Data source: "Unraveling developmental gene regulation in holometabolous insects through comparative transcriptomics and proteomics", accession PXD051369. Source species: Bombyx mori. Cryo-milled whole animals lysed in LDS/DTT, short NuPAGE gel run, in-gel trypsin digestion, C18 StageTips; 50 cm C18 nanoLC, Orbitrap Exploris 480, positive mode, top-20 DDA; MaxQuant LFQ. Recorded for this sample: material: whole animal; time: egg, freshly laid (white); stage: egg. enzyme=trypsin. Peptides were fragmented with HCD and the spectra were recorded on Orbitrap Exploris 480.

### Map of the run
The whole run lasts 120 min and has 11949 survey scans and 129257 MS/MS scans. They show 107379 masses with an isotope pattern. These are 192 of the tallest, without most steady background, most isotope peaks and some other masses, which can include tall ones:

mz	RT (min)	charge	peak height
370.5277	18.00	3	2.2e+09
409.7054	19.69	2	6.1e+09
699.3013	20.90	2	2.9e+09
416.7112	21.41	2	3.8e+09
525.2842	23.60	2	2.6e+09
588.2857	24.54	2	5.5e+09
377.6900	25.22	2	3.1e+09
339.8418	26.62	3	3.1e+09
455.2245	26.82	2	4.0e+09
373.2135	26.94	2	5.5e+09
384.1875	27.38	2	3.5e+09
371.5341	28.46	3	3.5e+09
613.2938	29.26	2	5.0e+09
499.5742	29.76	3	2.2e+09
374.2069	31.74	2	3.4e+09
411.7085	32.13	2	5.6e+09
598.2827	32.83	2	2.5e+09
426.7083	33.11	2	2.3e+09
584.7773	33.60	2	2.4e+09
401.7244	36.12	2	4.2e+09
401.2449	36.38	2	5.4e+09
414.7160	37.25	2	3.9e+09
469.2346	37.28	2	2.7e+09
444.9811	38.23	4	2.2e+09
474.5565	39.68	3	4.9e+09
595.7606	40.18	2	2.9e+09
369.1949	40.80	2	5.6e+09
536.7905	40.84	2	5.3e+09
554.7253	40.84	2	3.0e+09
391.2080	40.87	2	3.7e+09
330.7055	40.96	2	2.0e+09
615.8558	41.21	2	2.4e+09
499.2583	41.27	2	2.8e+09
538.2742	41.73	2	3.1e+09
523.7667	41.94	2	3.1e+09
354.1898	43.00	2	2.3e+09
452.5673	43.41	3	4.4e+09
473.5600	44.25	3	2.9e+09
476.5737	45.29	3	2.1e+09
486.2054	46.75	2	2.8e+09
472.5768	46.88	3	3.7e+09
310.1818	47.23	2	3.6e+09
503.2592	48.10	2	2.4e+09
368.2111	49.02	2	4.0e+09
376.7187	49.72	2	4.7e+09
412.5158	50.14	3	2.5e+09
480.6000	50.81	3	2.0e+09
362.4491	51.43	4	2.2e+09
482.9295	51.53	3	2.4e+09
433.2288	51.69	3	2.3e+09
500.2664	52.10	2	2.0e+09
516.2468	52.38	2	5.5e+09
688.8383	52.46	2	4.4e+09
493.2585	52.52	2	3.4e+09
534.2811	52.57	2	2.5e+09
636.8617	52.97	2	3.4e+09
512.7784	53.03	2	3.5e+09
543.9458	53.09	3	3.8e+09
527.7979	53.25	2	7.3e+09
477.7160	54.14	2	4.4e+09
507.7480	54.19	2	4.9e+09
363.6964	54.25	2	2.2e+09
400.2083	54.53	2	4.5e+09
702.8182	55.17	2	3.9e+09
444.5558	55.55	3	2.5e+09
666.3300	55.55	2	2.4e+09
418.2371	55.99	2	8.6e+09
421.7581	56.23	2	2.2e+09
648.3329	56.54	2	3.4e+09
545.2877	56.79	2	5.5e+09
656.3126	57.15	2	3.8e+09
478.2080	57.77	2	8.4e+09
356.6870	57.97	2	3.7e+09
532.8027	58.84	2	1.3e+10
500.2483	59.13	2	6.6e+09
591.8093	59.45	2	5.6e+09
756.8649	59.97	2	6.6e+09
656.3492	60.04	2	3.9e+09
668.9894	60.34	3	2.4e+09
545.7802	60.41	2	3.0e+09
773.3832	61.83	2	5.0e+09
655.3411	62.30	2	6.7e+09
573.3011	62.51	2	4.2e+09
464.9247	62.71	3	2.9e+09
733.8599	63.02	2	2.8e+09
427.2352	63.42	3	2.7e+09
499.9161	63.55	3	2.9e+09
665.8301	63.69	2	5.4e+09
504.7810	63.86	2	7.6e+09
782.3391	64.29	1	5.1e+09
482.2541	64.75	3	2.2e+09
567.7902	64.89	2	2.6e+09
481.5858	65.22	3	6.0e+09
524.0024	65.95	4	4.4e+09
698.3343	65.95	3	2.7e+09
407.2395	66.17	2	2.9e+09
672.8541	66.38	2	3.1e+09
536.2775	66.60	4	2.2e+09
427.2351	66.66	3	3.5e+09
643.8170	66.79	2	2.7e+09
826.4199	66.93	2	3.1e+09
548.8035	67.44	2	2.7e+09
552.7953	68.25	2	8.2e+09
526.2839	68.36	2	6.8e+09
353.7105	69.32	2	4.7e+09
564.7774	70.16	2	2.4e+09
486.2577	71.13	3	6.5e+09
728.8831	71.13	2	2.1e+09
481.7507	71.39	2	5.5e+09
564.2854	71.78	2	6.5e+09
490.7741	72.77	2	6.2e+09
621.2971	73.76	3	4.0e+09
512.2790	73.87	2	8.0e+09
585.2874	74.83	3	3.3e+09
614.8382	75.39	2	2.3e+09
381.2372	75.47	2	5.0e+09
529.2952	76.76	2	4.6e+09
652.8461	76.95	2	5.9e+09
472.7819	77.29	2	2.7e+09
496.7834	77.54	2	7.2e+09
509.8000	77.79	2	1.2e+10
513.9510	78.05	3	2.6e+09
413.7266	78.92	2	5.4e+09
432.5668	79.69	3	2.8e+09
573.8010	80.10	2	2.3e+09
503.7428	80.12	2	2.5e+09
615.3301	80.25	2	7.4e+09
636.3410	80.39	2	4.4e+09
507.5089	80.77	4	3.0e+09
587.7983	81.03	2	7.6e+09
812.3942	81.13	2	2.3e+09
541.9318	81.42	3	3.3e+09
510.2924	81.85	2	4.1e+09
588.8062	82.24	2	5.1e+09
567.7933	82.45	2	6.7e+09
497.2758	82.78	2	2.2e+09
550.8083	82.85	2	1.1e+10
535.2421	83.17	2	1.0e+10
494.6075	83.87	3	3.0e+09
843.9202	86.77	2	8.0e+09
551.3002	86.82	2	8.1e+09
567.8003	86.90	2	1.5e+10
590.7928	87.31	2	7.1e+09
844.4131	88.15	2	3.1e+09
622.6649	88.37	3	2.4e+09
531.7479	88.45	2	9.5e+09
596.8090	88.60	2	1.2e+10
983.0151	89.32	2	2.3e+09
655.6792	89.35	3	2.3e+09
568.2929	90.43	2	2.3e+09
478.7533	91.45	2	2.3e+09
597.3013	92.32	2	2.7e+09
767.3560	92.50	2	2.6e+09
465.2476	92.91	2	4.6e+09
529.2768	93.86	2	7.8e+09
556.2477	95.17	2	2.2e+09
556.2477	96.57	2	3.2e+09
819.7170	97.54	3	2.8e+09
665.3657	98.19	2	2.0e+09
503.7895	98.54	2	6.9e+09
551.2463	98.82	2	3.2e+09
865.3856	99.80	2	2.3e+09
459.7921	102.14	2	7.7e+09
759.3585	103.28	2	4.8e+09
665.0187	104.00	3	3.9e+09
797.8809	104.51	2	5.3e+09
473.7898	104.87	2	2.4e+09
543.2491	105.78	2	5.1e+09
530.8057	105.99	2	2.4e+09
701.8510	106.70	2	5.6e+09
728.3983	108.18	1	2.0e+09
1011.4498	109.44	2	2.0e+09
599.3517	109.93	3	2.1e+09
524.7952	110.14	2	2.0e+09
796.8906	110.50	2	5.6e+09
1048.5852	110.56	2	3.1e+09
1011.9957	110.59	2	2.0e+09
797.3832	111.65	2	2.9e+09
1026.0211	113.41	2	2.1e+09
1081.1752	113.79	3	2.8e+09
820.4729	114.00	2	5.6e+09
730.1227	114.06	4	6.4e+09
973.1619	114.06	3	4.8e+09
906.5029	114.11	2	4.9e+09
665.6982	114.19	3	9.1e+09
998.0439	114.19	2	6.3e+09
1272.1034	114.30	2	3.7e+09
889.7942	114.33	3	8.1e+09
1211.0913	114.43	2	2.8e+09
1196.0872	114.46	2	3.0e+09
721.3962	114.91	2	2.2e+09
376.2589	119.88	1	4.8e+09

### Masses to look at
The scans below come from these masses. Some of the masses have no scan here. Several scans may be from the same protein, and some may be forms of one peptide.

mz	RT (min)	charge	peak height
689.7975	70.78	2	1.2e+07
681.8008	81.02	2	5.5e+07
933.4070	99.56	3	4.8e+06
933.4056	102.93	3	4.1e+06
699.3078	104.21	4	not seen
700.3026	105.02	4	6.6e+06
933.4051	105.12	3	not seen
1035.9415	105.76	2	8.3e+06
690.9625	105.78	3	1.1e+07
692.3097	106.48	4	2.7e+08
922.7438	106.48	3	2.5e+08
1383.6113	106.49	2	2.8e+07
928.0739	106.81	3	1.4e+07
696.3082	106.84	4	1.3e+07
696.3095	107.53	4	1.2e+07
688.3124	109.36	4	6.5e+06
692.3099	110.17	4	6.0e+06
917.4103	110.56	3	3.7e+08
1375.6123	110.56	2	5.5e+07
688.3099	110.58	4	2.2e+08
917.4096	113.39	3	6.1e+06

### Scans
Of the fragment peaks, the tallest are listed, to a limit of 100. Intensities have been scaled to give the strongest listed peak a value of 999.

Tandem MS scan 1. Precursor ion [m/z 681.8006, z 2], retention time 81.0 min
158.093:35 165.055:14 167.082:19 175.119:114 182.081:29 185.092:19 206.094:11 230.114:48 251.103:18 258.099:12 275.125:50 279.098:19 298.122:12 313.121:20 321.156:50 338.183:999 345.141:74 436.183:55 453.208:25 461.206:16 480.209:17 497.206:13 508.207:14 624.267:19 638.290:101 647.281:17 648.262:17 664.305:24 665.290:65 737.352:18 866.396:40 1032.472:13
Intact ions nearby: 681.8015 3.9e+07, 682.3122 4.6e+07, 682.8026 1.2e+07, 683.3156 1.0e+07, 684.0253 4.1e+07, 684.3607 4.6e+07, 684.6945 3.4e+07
Peptide call: HHWYLEPSMY
Probability correct: 0.90
Also possible: none
Protein: Low molecular mass lipoprotein PBMHP-6 (P09334)
Peak identities: 182.081 y1, 275.125 b2, 313.121 y2, 461.206 b3, 497.206 y4, 624.267 b4, 737.352 b5, 866.396 b6, 1032.472 b8-H2O

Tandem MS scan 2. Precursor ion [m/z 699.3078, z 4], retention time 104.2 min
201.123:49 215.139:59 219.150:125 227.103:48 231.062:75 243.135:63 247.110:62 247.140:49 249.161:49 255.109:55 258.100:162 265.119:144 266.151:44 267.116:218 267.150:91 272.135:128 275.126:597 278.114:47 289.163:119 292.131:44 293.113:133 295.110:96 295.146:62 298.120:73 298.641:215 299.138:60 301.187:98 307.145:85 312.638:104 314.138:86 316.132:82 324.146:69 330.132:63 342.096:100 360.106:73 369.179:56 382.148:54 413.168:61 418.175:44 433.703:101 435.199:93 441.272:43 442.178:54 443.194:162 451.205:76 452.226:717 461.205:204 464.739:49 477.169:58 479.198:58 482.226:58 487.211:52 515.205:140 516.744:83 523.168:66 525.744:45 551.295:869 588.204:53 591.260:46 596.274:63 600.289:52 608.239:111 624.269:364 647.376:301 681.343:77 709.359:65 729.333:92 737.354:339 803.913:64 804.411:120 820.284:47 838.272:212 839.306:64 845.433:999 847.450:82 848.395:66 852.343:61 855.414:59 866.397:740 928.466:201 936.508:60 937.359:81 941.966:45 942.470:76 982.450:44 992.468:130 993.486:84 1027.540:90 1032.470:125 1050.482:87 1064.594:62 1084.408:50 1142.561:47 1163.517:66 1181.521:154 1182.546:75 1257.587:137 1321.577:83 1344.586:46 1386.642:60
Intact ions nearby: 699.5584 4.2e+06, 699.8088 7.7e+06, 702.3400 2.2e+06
Compared with scan 1, this peptide measures about 1431.62 Da heavier. Shared peaks include that scan's b2, b3, b4, b5 and b6.
Peptide call: HHWYLEPSMYES(fo)DVM(ox)FFVYNR
Probability correct: 0.85
Also possible: none
Protein: Low molecular mass lipoprotein PBMHP-6 (P09334)
Peak identities: 215.139 internal LE-CO, 227.103 internal EP, 231.062 internal S(fo)D, 243.135 internal LE, 247.110 internal VM(ox), 265.119 internal YE-CO, 267.116 internal MY-CO, 267.150 internal FF-CO, 272.135 y2-NH3, 275.126 b2, 278.114 internal YN, 289.163 y2, 293.113 internal YE, 295.110 internal MY, 295.146 internal FF, 298.120 internal PSM-H2O, 312.638 b4(2+), 314.138 internal EPS, 316.132 internal PSM, 324.146 internal HW, 330.132 internal S(fo)DV, 342.096 internal ES(fo)D-H2O, 360.106 internal ES(fo)D, 369.179 b5(2+), 433.703 b6(2+), 435.199 y3-NH3, 442.178 internal M(ox)FF, 443.194 b3-H2O, 452.226 y3, 461.205 b3, 477.169 internal S(fo)DVM(ox), 479.198 internal PSMY, 482.226 b7(2+), 487.211 internal HWY, 516.744 b8-H2O(2+), 523.168 internal YES(fo)D, 525.744 b8(2+), 551.295 y4, 591.260 b9(2+), 596.274 a4, 608.239 internal PSMYE, 624.269 b4, 681.343 y5-NH3, 709.359 a5, 737.354 b5, 845.433 y6, 852.343 b13(2+), 866.397 b6, 928.466 y7-CH4SO, 992.468 y7, 1027.540 y8-CH4SO, 1032.470 b8-H2O, 1050.482 b8, 1142.561 y9-CH4SO, 1163.517 b9-H2O, 1181.521 b9, 1257.587 y10-CH4SO, 1344.586 b10, 1386.642 y11-CH4SO

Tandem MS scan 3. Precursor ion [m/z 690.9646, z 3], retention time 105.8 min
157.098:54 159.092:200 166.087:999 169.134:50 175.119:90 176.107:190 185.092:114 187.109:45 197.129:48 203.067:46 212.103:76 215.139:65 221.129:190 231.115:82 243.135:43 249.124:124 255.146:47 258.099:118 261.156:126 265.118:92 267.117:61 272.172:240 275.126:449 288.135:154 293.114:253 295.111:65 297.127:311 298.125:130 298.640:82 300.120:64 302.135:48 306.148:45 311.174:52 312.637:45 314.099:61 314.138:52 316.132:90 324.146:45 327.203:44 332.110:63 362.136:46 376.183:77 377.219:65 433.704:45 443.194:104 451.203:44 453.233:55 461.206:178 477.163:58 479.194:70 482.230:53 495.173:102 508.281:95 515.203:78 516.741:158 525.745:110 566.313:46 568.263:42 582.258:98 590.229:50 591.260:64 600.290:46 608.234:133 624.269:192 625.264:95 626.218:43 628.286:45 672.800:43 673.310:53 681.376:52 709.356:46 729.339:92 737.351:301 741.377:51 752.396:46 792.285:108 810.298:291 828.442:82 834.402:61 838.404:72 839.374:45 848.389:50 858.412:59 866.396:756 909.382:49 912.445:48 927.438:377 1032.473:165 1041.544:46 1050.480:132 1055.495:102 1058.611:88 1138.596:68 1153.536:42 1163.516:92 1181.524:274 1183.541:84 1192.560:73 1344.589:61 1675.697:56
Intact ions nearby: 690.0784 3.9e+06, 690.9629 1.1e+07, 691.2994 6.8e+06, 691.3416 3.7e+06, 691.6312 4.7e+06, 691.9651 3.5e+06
Relative to scan 1, the neutral mass is about 708.29 Da heavier. The peaks in common include scan 1's b2, b3, b4, b5 and b6.
Peptide call: HHWYLEPSMYESDVMF
Probability correct: 0.99
Also possible: none
Protein: Low molecular mass lipoprotein PBMHP-6 (P09334)
Peak identities: 157.098 internal PS-CO, 159.092 immonium W, 166.087 y1, 185.092 internal PS, 203.067 internal SD, 215.139 internal LE-CO, 231.115 internal VM, 243.135 internal LE, 265.118 internal YE-CO, 267.117 internal MY-CO, 275.126 b2, 293.114 internal YE, 295.111 internal MY, 297.127 y2, 298.125 internal PSM-H2O, 302.135 internal SDV, 312.637 b4(2+), 314.099 internal ESD-H2O, 314.138 internal EPS, 316.132 internal PSM, 324.146 internal HW, 332.110 internal ESD, 433.704 b6(2+), 443.194 b3-H2O, 461.206 b3, 479.194 internal PSMY, 482.230 b7(2+), 495.173 internal YESD, 516.741 b8-H2O(2+), 525.745 b8(2+), 582.258 b9-H2O(2+), 591.260 b9(2+), 600.290 internal HWYL, 624.269 b4, 672.800 b10(2+), 709.356 a5, 737.351 b5, 838.404 a6, 848.389 b6-H2O, 866.396 b6, 1032.473 b8-H2O, 1050.480 b8, 1163.516 b9-H2O, 1181.524 b9, 1344.589 b10, 1675.697 b13

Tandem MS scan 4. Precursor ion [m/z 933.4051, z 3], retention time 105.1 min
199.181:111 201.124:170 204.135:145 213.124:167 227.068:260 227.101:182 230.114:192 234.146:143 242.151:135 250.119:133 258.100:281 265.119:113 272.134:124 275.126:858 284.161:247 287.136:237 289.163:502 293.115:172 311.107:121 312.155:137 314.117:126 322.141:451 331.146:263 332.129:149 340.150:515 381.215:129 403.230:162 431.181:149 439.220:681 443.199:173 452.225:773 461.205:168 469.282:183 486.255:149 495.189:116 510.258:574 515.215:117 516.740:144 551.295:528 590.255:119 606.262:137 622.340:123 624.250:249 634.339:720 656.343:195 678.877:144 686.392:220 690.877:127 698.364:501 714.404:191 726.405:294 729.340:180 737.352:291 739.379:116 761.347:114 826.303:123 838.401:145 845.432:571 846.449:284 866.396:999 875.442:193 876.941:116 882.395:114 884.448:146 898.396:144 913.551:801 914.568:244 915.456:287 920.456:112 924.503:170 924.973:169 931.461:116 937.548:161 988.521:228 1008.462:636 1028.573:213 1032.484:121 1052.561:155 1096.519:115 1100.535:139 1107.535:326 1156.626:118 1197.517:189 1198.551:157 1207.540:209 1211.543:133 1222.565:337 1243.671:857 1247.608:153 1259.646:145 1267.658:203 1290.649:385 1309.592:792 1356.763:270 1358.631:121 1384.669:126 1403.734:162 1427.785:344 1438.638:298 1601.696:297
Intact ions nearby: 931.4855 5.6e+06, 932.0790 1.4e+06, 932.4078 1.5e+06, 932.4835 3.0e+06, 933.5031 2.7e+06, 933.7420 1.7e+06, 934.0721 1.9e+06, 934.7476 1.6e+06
Compared with scan 2, the neutral mass is about 3.99 Da heavier. Recurring here: scan 2's b2, b3, b5, b6, y2, y3, y4 and y6.
Peptide call: HHWYLEPSM(ox)YESDVM(diox)FFVYNR
Probability correct: 0.85
Also possible: none
Protein: Low molecular mass lipoprotein PBMHP-6 (P09334)
Peak identities: 272.134 y2-NH3, 275.126 b2, 289.163 y2, 314.117 internal PSM(ox)-H2O, 332.129 internal PSM(ox), 431.181 internal ESDV, 443.199 b3-H2O, 452.225 y3, 461.205 b3, 495.189 internal PSM(ox)Y, 516.740 b8-H2O(2+), 551.295 y4, 590.255 b9-H2O(2+), 606.262 b4-H2O, 698.364 y5, 737.352 b5, 838.401 a6, 845.432 y6, 866.396 b6, 1008.462 y7, 1107.535 y8, 1197.517 b9, 1222.565 y9, 1309.592 y10, 1438.638 y11, 1601.696 y12

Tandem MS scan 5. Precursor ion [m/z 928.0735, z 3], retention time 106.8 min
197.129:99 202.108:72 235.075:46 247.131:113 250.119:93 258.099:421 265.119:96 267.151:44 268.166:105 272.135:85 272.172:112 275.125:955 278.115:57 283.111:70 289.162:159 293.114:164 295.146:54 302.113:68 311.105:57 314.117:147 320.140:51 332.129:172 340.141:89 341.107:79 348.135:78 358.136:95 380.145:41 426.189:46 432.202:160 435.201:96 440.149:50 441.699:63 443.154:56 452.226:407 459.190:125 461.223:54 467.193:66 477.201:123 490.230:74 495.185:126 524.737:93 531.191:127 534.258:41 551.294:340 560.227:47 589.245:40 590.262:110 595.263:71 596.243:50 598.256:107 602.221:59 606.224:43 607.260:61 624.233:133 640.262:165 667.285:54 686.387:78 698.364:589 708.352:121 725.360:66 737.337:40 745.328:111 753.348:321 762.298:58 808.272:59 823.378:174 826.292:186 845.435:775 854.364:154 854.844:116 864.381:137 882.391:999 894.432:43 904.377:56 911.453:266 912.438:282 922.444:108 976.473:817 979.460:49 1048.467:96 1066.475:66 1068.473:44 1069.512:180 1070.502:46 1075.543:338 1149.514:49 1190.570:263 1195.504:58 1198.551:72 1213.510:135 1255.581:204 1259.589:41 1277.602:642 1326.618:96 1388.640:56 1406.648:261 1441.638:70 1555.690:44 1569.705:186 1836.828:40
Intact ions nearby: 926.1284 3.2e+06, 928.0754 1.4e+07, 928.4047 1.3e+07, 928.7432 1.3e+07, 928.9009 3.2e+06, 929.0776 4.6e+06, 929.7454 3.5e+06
Compared with scan 2, the neutral mass is about 12.00 Da lighter. Shared peaks include that scan's b2, y2, y3, y4 and y6.
Peptide call: HHW(ox)YLEPSM(ox)YESDVMFFVYNR
Probability correct: 0.90
Also possible: none
Protein: Low molecular mass lipoprotein PBMHP-6 (P09334)
Peak identities: 235.075 internal SM(ox), 247.131 a2, 250.119 internal YN-CO, 265.119 internal YE-CO, 267.151 internal FF-CO, 272.135 y2-NH3, 275.125 b2, 278.115 internal YN, 283.111 internal M(ox)Y-CO, 289.162 y2, 293.114 internal YE, 295.146 internal FF, 311.105 internal M(ox)Y, 314.117 internal PSM(ox)-H2O, 332.129 internal PSM(ox), 340.141 internal HW(ox), 380.145 internal YES, 435.201 y3-NH3, 440.149 internal M(ox)YE, 441.699 b6(2+), 452.226 y3, 459.190 b3-H2O, 477.201 b3, 490.230 b7(2+), 524.737 b8-H2O(2+), 551.294 y4, 598.256 b9-H2O(2+), 607.260 b9(2+), 624.233 internal PSM(ox)YE, 640.262 b4, 698.364 y5, 753.348 b5, 845.435 y6, 864.381 b6-H2O, 882.391 b6, 976.473 y7, 1048.467 b8-H2O, 1066.475 b8, 1075.543 y8, 1149.514 b9-CH4SO, 1190.570 y9, 1195.504 b9-H2O, 1213.510 b9, 1259.589 y10-H2O, 1277.602 y10, 1388.640 y11-H2O, 1406.648 y11, 1569.705 y12, 1836.828 y15-CH4SO

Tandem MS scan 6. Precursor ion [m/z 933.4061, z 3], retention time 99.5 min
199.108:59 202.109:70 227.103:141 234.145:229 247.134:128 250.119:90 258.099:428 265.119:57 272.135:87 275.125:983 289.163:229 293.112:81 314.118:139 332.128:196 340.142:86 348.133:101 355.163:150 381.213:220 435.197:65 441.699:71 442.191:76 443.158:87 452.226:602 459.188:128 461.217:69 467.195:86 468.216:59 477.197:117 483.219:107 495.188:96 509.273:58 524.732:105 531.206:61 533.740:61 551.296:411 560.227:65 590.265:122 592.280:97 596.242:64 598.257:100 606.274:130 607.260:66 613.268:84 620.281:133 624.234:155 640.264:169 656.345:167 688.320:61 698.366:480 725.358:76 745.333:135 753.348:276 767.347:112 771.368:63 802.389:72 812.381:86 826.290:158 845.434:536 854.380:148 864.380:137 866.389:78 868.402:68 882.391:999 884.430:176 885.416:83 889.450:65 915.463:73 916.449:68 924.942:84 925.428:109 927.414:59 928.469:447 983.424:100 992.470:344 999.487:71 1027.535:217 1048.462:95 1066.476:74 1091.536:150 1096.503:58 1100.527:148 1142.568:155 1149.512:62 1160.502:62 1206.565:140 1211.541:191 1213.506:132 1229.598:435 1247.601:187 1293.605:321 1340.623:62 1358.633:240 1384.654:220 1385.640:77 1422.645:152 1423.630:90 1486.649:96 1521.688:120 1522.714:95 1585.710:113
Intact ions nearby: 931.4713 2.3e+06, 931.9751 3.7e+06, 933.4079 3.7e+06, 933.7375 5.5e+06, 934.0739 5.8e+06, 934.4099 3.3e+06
The same precursor as scan 4, but 6 min earlier. A modification may sit on another residue here, which would move the fragments between the two sites. Recurring here: scan 4's b2, b6, y2, y3, y4, y5 and y6.
Peptide call: HHWYLEPSM(diox)YESDVM(ox)FFVYNR
Probability correct: 0.55
Also possible: HHW(ox)YLEPSM(diox)YESDVMFFVYNR 0.15; HHW(diox)YLEPSMYESDVM(ox)FFVYNR 0.15
Protein: Low molecular mass lipoprotein PBMHP-6 (P09334)
Peak identities (first sequence): 247.134 a2, 272.135 y2-NH3, 275.125 b2, 289.163 y2, 435.197 y3-NH3, 452.226 y3, 551.296 y4, 592.280 internal WYLE, 598.257 b9-H2O(2+), 607.260 b9(2+), 698.366 y5, 845.434 y6, 866.389 b6, 927.414 precursor-H2O(3+), 928.469 y7-CH4SO, 992.470 y7, 1027.535 y8-CH4SO, 1091.536 y8, 1142.568 y9-CH4SO, 1160.502 y18-H2O(2+), 1206.565 y9, 1213.506 b9, 1229.598 y10-CH4SO, 1293.605 y10, 1358.633 y11-CH4SO, 1422.645 y11, 1585.710 y12

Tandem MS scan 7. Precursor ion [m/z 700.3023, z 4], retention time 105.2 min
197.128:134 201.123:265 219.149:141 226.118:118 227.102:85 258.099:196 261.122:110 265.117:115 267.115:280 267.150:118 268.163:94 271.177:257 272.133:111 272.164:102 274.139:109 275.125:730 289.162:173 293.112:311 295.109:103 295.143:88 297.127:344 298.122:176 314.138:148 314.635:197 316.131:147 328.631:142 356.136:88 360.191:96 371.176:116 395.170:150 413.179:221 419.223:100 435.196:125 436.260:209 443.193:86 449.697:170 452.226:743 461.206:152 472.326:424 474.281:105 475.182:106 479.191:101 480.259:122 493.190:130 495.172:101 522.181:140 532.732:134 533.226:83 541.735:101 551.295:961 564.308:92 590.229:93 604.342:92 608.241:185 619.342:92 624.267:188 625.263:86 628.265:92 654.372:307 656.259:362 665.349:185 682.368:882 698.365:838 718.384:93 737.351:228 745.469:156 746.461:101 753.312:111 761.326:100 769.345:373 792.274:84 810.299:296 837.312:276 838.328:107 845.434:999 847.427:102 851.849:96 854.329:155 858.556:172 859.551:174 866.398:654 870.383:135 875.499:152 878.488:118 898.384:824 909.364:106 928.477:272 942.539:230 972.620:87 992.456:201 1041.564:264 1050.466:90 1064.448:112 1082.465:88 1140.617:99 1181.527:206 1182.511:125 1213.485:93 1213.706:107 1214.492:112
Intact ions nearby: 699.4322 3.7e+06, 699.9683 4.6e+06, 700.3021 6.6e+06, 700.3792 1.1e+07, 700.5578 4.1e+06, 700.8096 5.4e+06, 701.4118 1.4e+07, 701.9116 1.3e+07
Same neutral mass as scan 4, at another charge and at about the same time. A modification may sit on another residue here, which would move the fragments between the two sites. Recurring here: that scan's b2, y2, y3, y4, y5 and y6.
Peptide call: HHW(diox)YLEPSMYESDVM(ox)FFVYNR
Probability correct: 0.85
Also possible: none
Protein: Low molecular mass lipoprotein PBMHP-6 (P09334)
Peak identities: 272.133 y2-NH3, 275.125 b2, 289.162 y2, 298.122 internal PSM-H2O, 316.131 internal PSM, 328.631 b4(2+), 435.196 y3-NH3, 449.697 b6(2+), 452.226 y3, 475.182 b3-H2O, 493.190 b3, 495.172 internal YESD, 532.732 b8-H2O(2+), 541.735 b8(2+), 551.295 y4, 608.241 internal PSMYE, 624.267 internal W(diox)YLE, 628.265 a4, 656.259 b4, 698.365 y5, 753.312 b11(2+), 769.345 b5, 845.434 y6, 854.329 b13(2+), 898.384 b6, 992.456 y7, 1064.448 b8-H2O, 1082.465 b8

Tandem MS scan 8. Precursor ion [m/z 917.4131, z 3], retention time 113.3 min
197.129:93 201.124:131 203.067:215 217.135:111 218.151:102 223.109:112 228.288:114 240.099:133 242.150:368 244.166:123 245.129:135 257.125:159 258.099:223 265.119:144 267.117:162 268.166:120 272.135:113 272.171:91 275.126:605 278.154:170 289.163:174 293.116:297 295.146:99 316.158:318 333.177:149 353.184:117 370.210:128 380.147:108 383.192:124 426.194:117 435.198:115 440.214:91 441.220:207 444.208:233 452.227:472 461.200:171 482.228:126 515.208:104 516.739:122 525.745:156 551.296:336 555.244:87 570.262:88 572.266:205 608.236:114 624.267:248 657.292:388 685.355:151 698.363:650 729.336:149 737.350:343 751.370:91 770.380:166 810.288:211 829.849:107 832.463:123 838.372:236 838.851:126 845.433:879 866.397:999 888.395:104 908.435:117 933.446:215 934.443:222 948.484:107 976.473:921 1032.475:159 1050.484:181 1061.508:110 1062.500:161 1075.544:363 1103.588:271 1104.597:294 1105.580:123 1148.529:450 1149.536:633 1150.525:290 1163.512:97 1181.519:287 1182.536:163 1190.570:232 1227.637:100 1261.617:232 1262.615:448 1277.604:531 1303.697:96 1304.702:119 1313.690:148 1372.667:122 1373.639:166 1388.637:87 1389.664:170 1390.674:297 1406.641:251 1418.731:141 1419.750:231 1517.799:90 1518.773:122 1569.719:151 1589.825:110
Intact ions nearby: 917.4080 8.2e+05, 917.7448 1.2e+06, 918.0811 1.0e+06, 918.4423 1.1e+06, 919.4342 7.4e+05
Compared with scan 5, the neutral mass is about 31.98 Da lighter. The peaks in common include that scan's y5, y6, y7, y8, y9, y10, y11 and y12. Shifted by that mass: that scan's b9 to 1181.519.
Peptide call: HHWYLEPSMYESDVMFFVYNR
Probability correct: 0.99
Also possible: none
Protein: Low molecular mass lipoprotein PBMHP-6 (P09334)
Peak identities: 203.067 internal SD, 265.119 internal YE-CO, 272.135 y2-NH3, 275.126 b2, 289.163 y2, 293.116 internal YE, 295.146 internal FF, 380.147 internal YES, 435.198 y3-NH3, 452.227 y3, 461.200 b3, 482.228 b7(2+), 516.739 b8-H2O(2+), 525.745 b8(2+), 551.296 y4, 608.236 internal PSMYE, 624.267 b4, 698.363 y5, 737.350 b5, 845.433 y6, 866.397 b6, 976.473 y7, 1032.475 b8-H2O, 1050.484 b8, 1075.544 y8, 1163.512 b9-H2O, 1181.519 b9, 1190.570 y9, 1277.604 y10, 1388.637 y11-H2O, 1406.641 y11, 1569.719 y12
Likely co-fragmented peptide: FPAVDSIGVDSLALSWR (2+, m/z 916.99): 245.129 b2, 1103.588 y10, 1303.697 y12, 1418.731 y13, 1517.799 y14

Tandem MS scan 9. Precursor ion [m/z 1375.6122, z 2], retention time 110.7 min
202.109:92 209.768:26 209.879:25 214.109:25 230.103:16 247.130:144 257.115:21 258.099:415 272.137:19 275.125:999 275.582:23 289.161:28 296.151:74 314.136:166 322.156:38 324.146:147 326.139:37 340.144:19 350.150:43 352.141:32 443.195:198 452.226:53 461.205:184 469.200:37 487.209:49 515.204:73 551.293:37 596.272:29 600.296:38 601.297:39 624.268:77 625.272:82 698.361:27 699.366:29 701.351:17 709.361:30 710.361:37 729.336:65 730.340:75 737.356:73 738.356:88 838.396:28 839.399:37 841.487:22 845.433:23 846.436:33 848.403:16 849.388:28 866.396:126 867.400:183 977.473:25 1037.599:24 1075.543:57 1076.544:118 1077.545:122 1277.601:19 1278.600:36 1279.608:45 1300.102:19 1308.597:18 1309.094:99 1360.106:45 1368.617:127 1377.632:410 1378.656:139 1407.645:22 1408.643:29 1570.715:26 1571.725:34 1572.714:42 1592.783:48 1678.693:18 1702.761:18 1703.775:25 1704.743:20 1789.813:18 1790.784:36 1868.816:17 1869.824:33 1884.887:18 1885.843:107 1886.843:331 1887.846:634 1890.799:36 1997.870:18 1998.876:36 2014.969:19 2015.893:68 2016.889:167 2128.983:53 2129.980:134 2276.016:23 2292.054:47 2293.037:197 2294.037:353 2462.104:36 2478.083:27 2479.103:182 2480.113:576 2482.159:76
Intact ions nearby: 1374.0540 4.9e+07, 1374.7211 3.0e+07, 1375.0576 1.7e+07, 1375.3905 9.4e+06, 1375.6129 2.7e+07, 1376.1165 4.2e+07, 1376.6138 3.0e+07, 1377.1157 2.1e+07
The same neutral mass as scan 8, at another charge, but 3 min earlier. The peaks in common include that scan's b6, y2, y3, y4, y5, y6, y8 and y10.
Peptide call: HHWYLEPSMYESDVMFFVYNR
Probability correct: 0.99
Also possible: none
Protein: Low molecular mass lipoprotein PBMHP-6 (P09334)
Peak identities: 247.130 a2, 257.115 b2-H2O, 272.137 y2-NH3, 275.125 b2, 289.161 y2, 314.136 internal EPS, 443.195 b3-H2O, 452.226 y3, 461.205 b3, 487.209 internal HWY, 551.293 y4, 596.272 a4, 600.296 internal HWYL, 624.268 b4, 698.361 y5, 709.361 a5, 737.356 b5, 838.396 a6, 845.433 y6, 866.396 b6, 1075.543 y8, 1277.601 y10

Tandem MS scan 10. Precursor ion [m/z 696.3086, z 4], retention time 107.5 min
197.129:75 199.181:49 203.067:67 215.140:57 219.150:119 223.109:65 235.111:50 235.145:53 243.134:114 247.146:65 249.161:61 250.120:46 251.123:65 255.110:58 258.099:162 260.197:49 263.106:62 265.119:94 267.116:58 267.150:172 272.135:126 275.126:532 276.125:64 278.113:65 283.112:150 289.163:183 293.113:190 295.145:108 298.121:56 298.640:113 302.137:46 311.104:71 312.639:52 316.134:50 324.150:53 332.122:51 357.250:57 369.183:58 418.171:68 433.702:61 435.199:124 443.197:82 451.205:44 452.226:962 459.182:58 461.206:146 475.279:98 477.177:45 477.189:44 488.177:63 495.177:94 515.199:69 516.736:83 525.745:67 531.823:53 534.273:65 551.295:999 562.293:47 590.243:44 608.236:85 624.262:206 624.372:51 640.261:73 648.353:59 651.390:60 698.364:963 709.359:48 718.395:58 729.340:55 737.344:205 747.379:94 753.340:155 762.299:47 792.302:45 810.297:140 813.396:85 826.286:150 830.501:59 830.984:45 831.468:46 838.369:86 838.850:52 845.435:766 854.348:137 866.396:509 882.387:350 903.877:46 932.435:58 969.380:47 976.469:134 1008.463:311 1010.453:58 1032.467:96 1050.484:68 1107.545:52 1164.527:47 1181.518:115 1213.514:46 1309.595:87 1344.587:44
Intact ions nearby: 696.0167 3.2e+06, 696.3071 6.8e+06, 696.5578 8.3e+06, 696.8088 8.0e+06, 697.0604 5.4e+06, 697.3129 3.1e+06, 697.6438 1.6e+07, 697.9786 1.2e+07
Same neutral mass as scan 5, at another charge. A modification may sit on another residue here, which would move the fragments between the two sites. The peaks in common include scan 5's b2, y2, y3, y4, y5 and y6.
Peptide call: HHWYLEPSM(ox)YESDVM(ox)FFVYNR
Probability correct: 0.95
Also possible: none
Protein: Low molecular mass lipoprotein PBMHP-6 (P09334)
Peak identities: 203.067 internal SD, 215.140 internal LE-CO, 219.150 internal FV-CO, 243.134 internal LE, 247.146 internal FV, 250.120 internal YN-CO, 265.119 internal YE-CO, 267.150 internal FF-CO, 272.135 y2-NH3, 275.126 b2, 278.113 internal YN, 283.112 internal M(ox)Y-CO, 289.163 y2, 293.113 internal YE, 295.145 internal FF, 302.137 internal SDV, 311.104 internal M(ox)Y, 312.639 b4(2+), 369.183 b5(2+), 433.702 b6(2+), 435.199 y3-NH3, 443.197 b3-H2O, 452.226 y3, 461.206 b3, 495.177 internal YESD, 516.736 b8-H2O(2+), 525.745 b8(2+), 534.273 y4-NH3, 551.295 y4, 698.364 y5, 845.435 y6, 866.396 b6, 882.387 y20(3+), 1032.467 b8-H2O, 1050.484 b8

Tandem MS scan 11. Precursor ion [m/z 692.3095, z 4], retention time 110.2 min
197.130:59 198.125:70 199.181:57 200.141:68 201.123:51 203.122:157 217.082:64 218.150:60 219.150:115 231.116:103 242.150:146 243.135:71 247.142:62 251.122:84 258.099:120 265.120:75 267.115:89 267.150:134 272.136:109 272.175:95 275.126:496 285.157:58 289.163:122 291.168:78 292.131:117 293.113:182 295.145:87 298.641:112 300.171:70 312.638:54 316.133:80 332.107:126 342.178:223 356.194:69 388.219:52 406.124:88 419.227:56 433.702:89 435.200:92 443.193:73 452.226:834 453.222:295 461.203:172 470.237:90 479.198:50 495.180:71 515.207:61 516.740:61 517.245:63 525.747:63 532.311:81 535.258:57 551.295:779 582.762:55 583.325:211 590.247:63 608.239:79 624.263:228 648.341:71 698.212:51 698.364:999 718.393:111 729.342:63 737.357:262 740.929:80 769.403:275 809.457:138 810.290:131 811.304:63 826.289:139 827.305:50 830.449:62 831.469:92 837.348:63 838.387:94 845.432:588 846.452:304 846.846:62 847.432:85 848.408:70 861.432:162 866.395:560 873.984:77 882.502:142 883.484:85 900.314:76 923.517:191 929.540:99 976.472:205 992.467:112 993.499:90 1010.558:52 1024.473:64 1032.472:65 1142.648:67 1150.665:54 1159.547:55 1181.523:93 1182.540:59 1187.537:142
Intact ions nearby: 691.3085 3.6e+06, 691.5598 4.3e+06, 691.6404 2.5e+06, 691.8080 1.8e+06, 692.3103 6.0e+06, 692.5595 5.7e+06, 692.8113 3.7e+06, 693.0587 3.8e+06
Compared with scan 5, this peptide measures about 15.99 Da lighter. Recurring here: that scan's b2, y2, y3, y4, y5 and y6. Moved by the same mass, divided by the ion's charge: that scan's b3 to 461.203, b4 to 624.263, b5 to 737.357, b6 to 866.395, b6(2+) to 433.702.
Peptide call: HHWYLEPSMYESDVM(ox)FFVYNR
Probability correct: 0.50
Also possible: HHWYLEPSM(ox)YESDVMFFVYNR 0.45
Protein: Low molecular mass lipoprotein PBMHP-6 (P09334)
Peak identities (first sequence): 217.082 internal ES, 219.150 internal FV-CO, 243.135 internal LE, 247.142 internal FV, 265.120 internal YE-CO, 267.150 internal FF-CO, 272.136 y2-NH3, 275.126 b2, 289.163 y2, 293.113 internal YE, 295.145 internal FF, 312.638 b4(2+), 316.133 internal PSM, 332.107 internal ESD, 433.702 b6(2+), 435.200 y3-NH3, 443.193 b3-H2O, 452.226 y3, 461.203 b3, 479.198 internal PSMY, 516.740 b8-H2O(2+), 517.245 b8-H2O(2+) 13C, 525.747 b8(2+), 551.295 y4, 608.239 internal PSMYE, 624.263 b4, 698.364 y5, 737.357 b5, 845.432 y6, 866.395 b6, 992.467 y7, 1032.472 b8-H2O, 1181.523 b9

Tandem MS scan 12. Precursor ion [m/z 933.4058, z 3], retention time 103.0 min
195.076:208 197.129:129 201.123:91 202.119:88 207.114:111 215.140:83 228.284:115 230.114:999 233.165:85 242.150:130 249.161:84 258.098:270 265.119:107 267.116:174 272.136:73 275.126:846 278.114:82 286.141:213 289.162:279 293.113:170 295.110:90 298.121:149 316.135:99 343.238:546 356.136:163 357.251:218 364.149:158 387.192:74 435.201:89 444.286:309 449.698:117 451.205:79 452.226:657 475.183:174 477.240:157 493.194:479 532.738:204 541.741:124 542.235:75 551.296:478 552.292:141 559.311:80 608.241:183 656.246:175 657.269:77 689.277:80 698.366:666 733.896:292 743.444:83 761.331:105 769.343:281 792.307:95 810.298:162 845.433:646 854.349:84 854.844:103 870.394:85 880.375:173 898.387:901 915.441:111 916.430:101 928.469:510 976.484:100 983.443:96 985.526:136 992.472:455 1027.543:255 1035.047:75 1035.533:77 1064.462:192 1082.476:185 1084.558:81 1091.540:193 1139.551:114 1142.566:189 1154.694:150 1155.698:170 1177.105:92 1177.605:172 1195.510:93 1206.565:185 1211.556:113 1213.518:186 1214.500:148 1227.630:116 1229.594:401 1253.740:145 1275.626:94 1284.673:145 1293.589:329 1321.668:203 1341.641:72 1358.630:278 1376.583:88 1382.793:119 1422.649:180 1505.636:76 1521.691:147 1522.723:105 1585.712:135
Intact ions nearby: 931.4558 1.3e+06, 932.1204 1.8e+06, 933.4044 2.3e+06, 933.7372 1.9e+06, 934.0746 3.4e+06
Same precursor as scan 4, but 2 min earlier. A modification may sit on another residue here, which would move the fragments between the two sites. Shared peaks include scan 4's b2, y2, y3, y4, y5 and y6.
Peptide call: HHW(diox)YLEPSMYESDVM(ox)FFVYNR
Probability correct: 0.90
Also possible: none
Protein: Low molecular mass lipoprotein PBMHP-6 (P09334)
Peak identities: 265.119 internal YE-CO, 272.136 y2-NH3, 275.126 b2, 278.114 internal YN, 289.162 y2, 293.113 internal YE, 298.121 internal PSM-H2O, 316.135 internal PSM, 356.136 internal HW(diox), 435.201 y3-NH3, 449.698 b6(2+), 452.226 y3, 475.183 b3-H2O, 493.194 b3, 532.738 b8-H2O(2+), 541.741 b8(2+), 551.296 y4, 608.241 internal PSMYE, 698.366 y5, 769.343 b5, 845.433 y6, 854.349 b13(2+), 854.844 b13(2+) 13C, 870.394 a6, 880.375 b6-H2O, 898.387 b6, 928.469 y7-CH4SO, 992.472 y7, 1027.543 y8-CH4SO, 1064.462 b8-H2O, 1082.476 b8, 1091.540 y8, 1142.566 y9-CH4SO, 1195.510 b9-H2O, 1206.565 y9, 1213.518 b9, 1229.594 y10-CH4SO, 1293.589 y10, 1376.583 b10, 1422.649 y11, 1505.636 b11, 1585.712 y12

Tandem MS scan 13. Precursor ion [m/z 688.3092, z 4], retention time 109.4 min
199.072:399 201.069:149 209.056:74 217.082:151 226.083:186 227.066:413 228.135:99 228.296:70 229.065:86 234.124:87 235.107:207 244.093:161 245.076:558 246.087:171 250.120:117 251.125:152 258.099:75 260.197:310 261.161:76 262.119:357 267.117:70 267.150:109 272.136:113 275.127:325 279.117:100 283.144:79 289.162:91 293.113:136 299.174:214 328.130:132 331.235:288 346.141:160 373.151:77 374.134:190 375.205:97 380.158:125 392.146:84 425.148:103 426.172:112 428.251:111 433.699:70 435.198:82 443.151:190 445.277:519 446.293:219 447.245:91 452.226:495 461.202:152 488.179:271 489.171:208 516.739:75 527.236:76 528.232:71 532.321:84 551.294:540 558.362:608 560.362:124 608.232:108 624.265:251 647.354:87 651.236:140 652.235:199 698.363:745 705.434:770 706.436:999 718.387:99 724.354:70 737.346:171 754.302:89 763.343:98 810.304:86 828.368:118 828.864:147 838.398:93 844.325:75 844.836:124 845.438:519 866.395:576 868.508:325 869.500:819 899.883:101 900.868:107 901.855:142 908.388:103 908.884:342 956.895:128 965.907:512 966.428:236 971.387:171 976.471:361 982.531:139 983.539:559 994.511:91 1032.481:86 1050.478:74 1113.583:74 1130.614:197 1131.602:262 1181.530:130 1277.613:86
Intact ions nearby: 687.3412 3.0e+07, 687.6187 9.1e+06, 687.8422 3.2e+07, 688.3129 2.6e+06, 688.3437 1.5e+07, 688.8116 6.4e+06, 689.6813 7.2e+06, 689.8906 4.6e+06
Same neutral mass as scan 9, in a different charge state. Shared peaks include scan 9's b5, b6, y2, y3, y4, y5, y6 and y10.
Peptide call: HHWYLEPSMYESDVMFFVYNR
Probability correct: 0.99
Also possible: none
Protein: Low molecular mass lipoprotein PBMHP-6 (P09334)
Peak identities: 272.136 y2-NH3, 275.127 b2, 289.162 y2, 346.141 internal DVM, 433.699 b6(2+), 435.198 y3-NH3, 452.226 y3, 461.202 b3, 516.739 b8-H2O(2+), 551.294 y4, 624.265 b4, 698.363 y5, 737.346 b5, 838.398 a6, 845.438 y6, 866.395 b6, 976.471 y7, 1032.481 b8-H2O, 1050.478 b8, 1181.530 b9, 1277.613 y10

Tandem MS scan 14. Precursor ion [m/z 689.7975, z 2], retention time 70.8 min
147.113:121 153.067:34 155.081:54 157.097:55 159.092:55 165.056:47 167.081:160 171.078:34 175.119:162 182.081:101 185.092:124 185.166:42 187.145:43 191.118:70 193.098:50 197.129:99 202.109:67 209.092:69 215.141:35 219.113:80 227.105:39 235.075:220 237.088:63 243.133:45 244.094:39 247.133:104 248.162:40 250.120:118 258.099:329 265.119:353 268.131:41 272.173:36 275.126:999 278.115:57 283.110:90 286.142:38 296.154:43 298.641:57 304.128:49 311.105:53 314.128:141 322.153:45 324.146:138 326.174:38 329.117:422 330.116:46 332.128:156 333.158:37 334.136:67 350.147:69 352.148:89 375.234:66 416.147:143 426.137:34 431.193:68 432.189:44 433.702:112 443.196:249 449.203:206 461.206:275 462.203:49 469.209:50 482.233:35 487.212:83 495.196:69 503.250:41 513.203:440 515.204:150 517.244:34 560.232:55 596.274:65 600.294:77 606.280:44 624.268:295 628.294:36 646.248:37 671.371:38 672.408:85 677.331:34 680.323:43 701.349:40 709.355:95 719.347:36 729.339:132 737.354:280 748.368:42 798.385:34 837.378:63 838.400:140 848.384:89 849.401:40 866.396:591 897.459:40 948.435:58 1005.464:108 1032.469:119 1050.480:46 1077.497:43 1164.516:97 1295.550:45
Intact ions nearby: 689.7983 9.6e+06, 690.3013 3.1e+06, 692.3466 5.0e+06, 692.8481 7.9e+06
Relative to scan 1, this peptide measures about 15.99 Da heavier. The peaks in common include scan 1's b2, b3, b4, b5, b6 and y1. Shifted by that mass: scan 1's y2 to 329.117, y4 to 513.203.
Peptide call: HHWYLEPSM(ox)Y
Probability correct: 0.99
Also possible: none
Protein: Low molecular mass lipoprotein PBMHP-6 (P09334)
Peak identities: 157.097 internal PS-CO, 159.092 immonium W, 167.081 internal PS-H2O, 182.081 y1, 185.092 internal PS, 209.092 internal EP-H2O, 215.141 internal LE-CO, 227.105 internal EP, 235.075 internal SM(ox), 243.133 internal LE, 247.133 a2, 265.119 y2-CH4SO, 275.126 b2, 296.154 internal HW-CO, 311.105 y2-H2O, 324.146 internal HW, 329.117 y2, 332.128 internal PSM(ox), 352.148 y3-CH4SO, 416.147 y3, 433.702 b6(2+), 443.196 b3-H2O, 449.203 y4-CH4SO, 461.206 b3, 482.233 b7(2+), 487.212 internal HWY, 495.196 y4-H2O, 503.250 internal YLEP, 513.203 y4, 596.274 a4, 600.294 internal HWYL, 624.268 b4, 709.355 a5, 719.347 b5-H2O, 737.354 b5, 838.400 a6, 848.384 b6-H2O, 866.396 b6, 1032.469 b8-H2O, 1050.480 b8

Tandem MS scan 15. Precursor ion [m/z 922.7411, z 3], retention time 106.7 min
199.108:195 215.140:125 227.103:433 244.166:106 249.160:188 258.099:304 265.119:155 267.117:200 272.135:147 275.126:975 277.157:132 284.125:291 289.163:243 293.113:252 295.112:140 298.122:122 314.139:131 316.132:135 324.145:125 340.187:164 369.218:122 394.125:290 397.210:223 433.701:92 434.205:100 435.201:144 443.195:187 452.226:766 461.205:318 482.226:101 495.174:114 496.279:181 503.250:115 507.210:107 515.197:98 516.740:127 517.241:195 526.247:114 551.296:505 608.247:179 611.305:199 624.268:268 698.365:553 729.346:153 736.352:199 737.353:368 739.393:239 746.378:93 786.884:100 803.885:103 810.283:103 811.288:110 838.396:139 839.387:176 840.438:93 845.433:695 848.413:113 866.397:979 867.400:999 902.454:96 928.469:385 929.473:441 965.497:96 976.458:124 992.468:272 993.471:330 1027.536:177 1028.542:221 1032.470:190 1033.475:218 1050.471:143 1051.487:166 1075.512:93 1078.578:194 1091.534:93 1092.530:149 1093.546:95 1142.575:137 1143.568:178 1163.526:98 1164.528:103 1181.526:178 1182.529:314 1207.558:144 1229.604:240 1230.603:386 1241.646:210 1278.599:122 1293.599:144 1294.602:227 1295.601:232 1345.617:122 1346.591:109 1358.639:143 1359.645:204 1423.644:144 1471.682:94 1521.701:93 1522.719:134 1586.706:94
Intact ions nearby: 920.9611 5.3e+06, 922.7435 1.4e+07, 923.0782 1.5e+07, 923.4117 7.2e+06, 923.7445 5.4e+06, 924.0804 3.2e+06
Against scan 5, this peptide measures about 16.00 Da lighter. The peaks in common include scan 5's b2, y2, y3, y4, y5 and y6. Shifted by that mass, divided by the ion's charge: that scan's b3 to 461.205, b4 to 624.268, b5 to 737.353, b6 to 866.397, b6(2+) to 433.701.
Peptide call: HHWYLEPSMYESDVM(ox)FFVYNR
Probability correct: 0.99
Also possible: none
Protein: Low molecular mass lipoprotein PBMHP-6 (P09334)
Peak identities: 272.135 y2-NH3, 275.126 b2, 289.163 y2, 298.122 internal PSM-H2O, 316.132 internal PSM, 340.187 internal LEP, 433.701 b6(2+), 434.205 b6(2+) 13C, 435.201 y3-NH3, 443.195 b3-H2O, 452.226 y3, 461.205 b3, 482.226 b7(2+), 495.174 internal YESD, 503.250 internal YLEP, 516.740 b8-H2O(2+), 551.296 y4, 624.268 b4, 698.365 y5, 737.353 b5, 838.396 a6, 845.433 y6, 866.397 b6, 867.400 b6 13C, 928.469 y7-CH4SO, 929.473 y7-CH4SO 13C, 992.468 y7, 993.471 y7 13C, 1027.536 y8-CH4SO, 1028.542 y8-CH4SO 13C, 1032.470 b8-H2O, 1033.475 b8-H2O 13C, 1050.471 b8, 1091.534 y8, 1181.526 b9, 1229.604 y10-CH4SO, 1293.599 y10, 1294.602 y10 13C, 1295.601 y10 13C2, 1358.639 y11-CH4SO, 1359.645 y11-CH4SO 13C, 1521.701 y12-CH4SO

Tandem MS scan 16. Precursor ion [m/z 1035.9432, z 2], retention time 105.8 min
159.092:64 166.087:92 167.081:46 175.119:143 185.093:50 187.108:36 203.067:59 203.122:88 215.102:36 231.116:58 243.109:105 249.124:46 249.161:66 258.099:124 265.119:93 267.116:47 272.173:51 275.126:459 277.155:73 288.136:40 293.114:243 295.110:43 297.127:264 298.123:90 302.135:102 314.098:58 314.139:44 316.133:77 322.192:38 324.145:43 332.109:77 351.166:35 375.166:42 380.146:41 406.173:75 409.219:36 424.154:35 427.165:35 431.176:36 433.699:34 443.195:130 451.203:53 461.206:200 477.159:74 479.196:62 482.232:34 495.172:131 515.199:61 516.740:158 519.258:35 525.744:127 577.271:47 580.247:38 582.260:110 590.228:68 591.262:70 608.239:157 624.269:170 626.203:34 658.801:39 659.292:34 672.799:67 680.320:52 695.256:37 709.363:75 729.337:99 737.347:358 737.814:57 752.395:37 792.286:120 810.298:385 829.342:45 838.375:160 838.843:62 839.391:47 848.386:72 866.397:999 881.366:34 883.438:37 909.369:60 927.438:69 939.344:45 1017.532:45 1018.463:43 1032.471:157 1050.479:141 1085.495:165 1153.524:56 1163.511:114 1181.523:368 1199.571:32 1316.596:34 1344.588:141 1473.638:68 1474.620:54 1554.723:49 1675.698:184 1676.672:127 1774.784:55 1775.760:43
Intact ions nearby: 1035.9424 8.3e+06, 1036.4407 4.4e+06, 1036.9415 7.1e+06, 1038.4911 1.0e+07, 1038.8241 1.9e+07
Same neutral mass as scan 3, in a different charge state and at about the same time. The peaks in common include scan 3's b8(2+), b9, b9(2+), b10, b10(2+), b13, y1 and y2.
Peptide call: HHWYLEPSMYESDVMF
Probability correct: 0.99
Also possible: none
Protein: Low molecular mass lipoprotein PBMHP-6 (P09334)
Peak identities: 159.092 immonium W, 166.087 y1, 167.081 internal PS-H2O, 185.093 internal PS, 187.108 internal DV-CO, 203.067 internal SD, 203.122 internal VM-CO, 215.102 internal DV, 231.116 internal VM, 249.161 internal YL-CO, 265.119 internal YE-CO, 267.116 internal MY-CO, 275.126 b2, 277.155 internal YL, 293.114 internal YE, 295.110 internal MY, 297.127 y2, 298.123 internal PSM-H2O, 302.135 internal SDV, 314.098 internal ESD-H2O, 316.133 internal PSM, 324.145 internal HW, 332.109 internal ESD, 380.146 internal YES, 424.154 internal MYE, 431.176 internal ESDV, 443.195 b3-H2O, 461.206 b3, 479.196 internal PSMY, 495.172 internal YESD, 516.740 b8-H2O(2+), 525.744 b8(2+), 580.247 y5-H2O, 582.260 b9-H2O(2+), 591.262 b9(2+), 608.239 internal PSMYE, 624.269 b4, 672.799 b10(2+), 709.363 a5, 737.347 b5, 829.342 b13-H2O(2+), 848.386 b6-H2O, 866.397 b6, 1032.471 b8-H2O, 1050.479 b8, 1153.524 a9, 1163.511 b9-H2O, 1181.523 b9, 1316.596 a10, 1344.588 b10, 1473.638 b11, 1675.698 b13

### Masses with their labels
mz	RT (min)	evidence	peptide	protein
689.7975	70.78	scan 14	HHWYLEPSM(ox)Y	Low molecular mass lipoprotein PBMHP-6 (P09334)
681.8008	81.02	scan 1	HHWYLEPSMY	Low molecular mass lipoprotein PBMHP-6 (P09334)
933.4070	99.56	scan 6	HHWYLEPSM(diox)YESDVM(ox)FFVYNR (site uncertain)	Low molecular mass lipoprotein PBMHP-6 (P09334)
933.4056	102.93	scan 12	HHW(diox)YLEPSMYESDVM(ox)FFVYNR	Low molecular mass lipoprotein PBMHP-6 (P09334)
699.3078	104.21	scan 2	HHWYLEPSMYES(fo)DVM(ox)FFVYNR	Low molecular mass lipoprotein PBMHP-6 (P09334)
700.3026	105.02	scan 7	HHW(diox)YLEPSMYESDVM(ox)FFVYNR	Low molecular mass lipoprotein PBMHP-6 (P09334)
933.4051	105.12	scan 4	HHWYLEPSM(ox)YESDVM(diox)FFVYNR	Low molecular mass lipoprotein PBMHP-6 (P09334)
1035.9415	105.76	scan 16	HHWYLEPSMYESDVMF	Low molecular mass lipoprotein PBMHP-6 (P09334)
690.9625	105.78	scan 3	HHWYLEPSMYESDVMF	Low molecular mass lipoprotein PBMHP-6 (P09334)
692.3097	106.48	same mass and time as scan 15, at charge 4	HHWYLEPSMYESDVM(ox)FFVYNR	Low molecular mass lipoprotein PBMHP-6 (P09334)
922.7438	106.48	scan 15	HHWYLEPSMYESDVM(ox)FFVYNR	Low molecular mass lipoprotein PBMHP-6 (P09334)
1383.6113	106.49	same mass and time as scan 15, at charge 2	HHWYLEPSMYESDVM(ox)FFVYNR	Low molecular mass lipoprotein PBMHP-6 (P09334)
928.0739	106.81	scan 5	HHW(ox)YLEPSM(ox)YESDVMFFVYNR	Low molecular mass lipoprotein PBMHP-6 (P09334)
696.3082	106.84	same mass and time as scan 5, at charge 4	HHW(ox)YLEPSM(ox)YESDVMFFVYNR	Low molecular mass lipoprotein PBMHP-6 (P09334)
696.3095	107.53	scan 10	HHWYLEPSM(ox)YESDVM(ox)FFVYNR	Low molecular mass lipoprotein PBMHP-6 (P09334)
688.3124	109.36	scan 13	HHWYLEPSMYESDVMFFVYNR	Low molecular mass lipoprotein PBMHP-6 (P09334)
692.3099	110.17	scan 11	HHWYLEPSMYESDVM(ox)FFVYNR (site uncertain)	Low molecular mass lipoprotein PBMHP-6 (P09334)
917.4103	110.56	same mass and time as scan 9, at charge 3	HHWYLEPSMYESDVMFFVYNR	Low molecular mass lipoprotein PBMHP-6 (P09334)
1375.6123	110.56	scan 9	HHWYLEPSMYESDVMFFVYNR	Low molecular mass lipoprotein PBMHP-6 (P09334)
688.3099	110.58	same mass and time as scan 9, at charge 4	HHWYLEPSMYESDVMFFVYNR	Low molecular mass lipoprotein PBMHP-6 (P09334)
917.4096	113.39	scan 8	HHWYLEPSMYESDVMFFVYNR	Low molecular mass lipoprotein PBMHP-6 (P09334)

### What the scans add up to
- Scans 1, 2, 3, 4, 5, 6, 7, 8, 9, 10, 11, 12, 13, 14, 15 and 16: 3 peptides of Low molecular mass lipoprotein PBMHP-6 (P09334). These scans cover residues 195-215 of its 256 residues.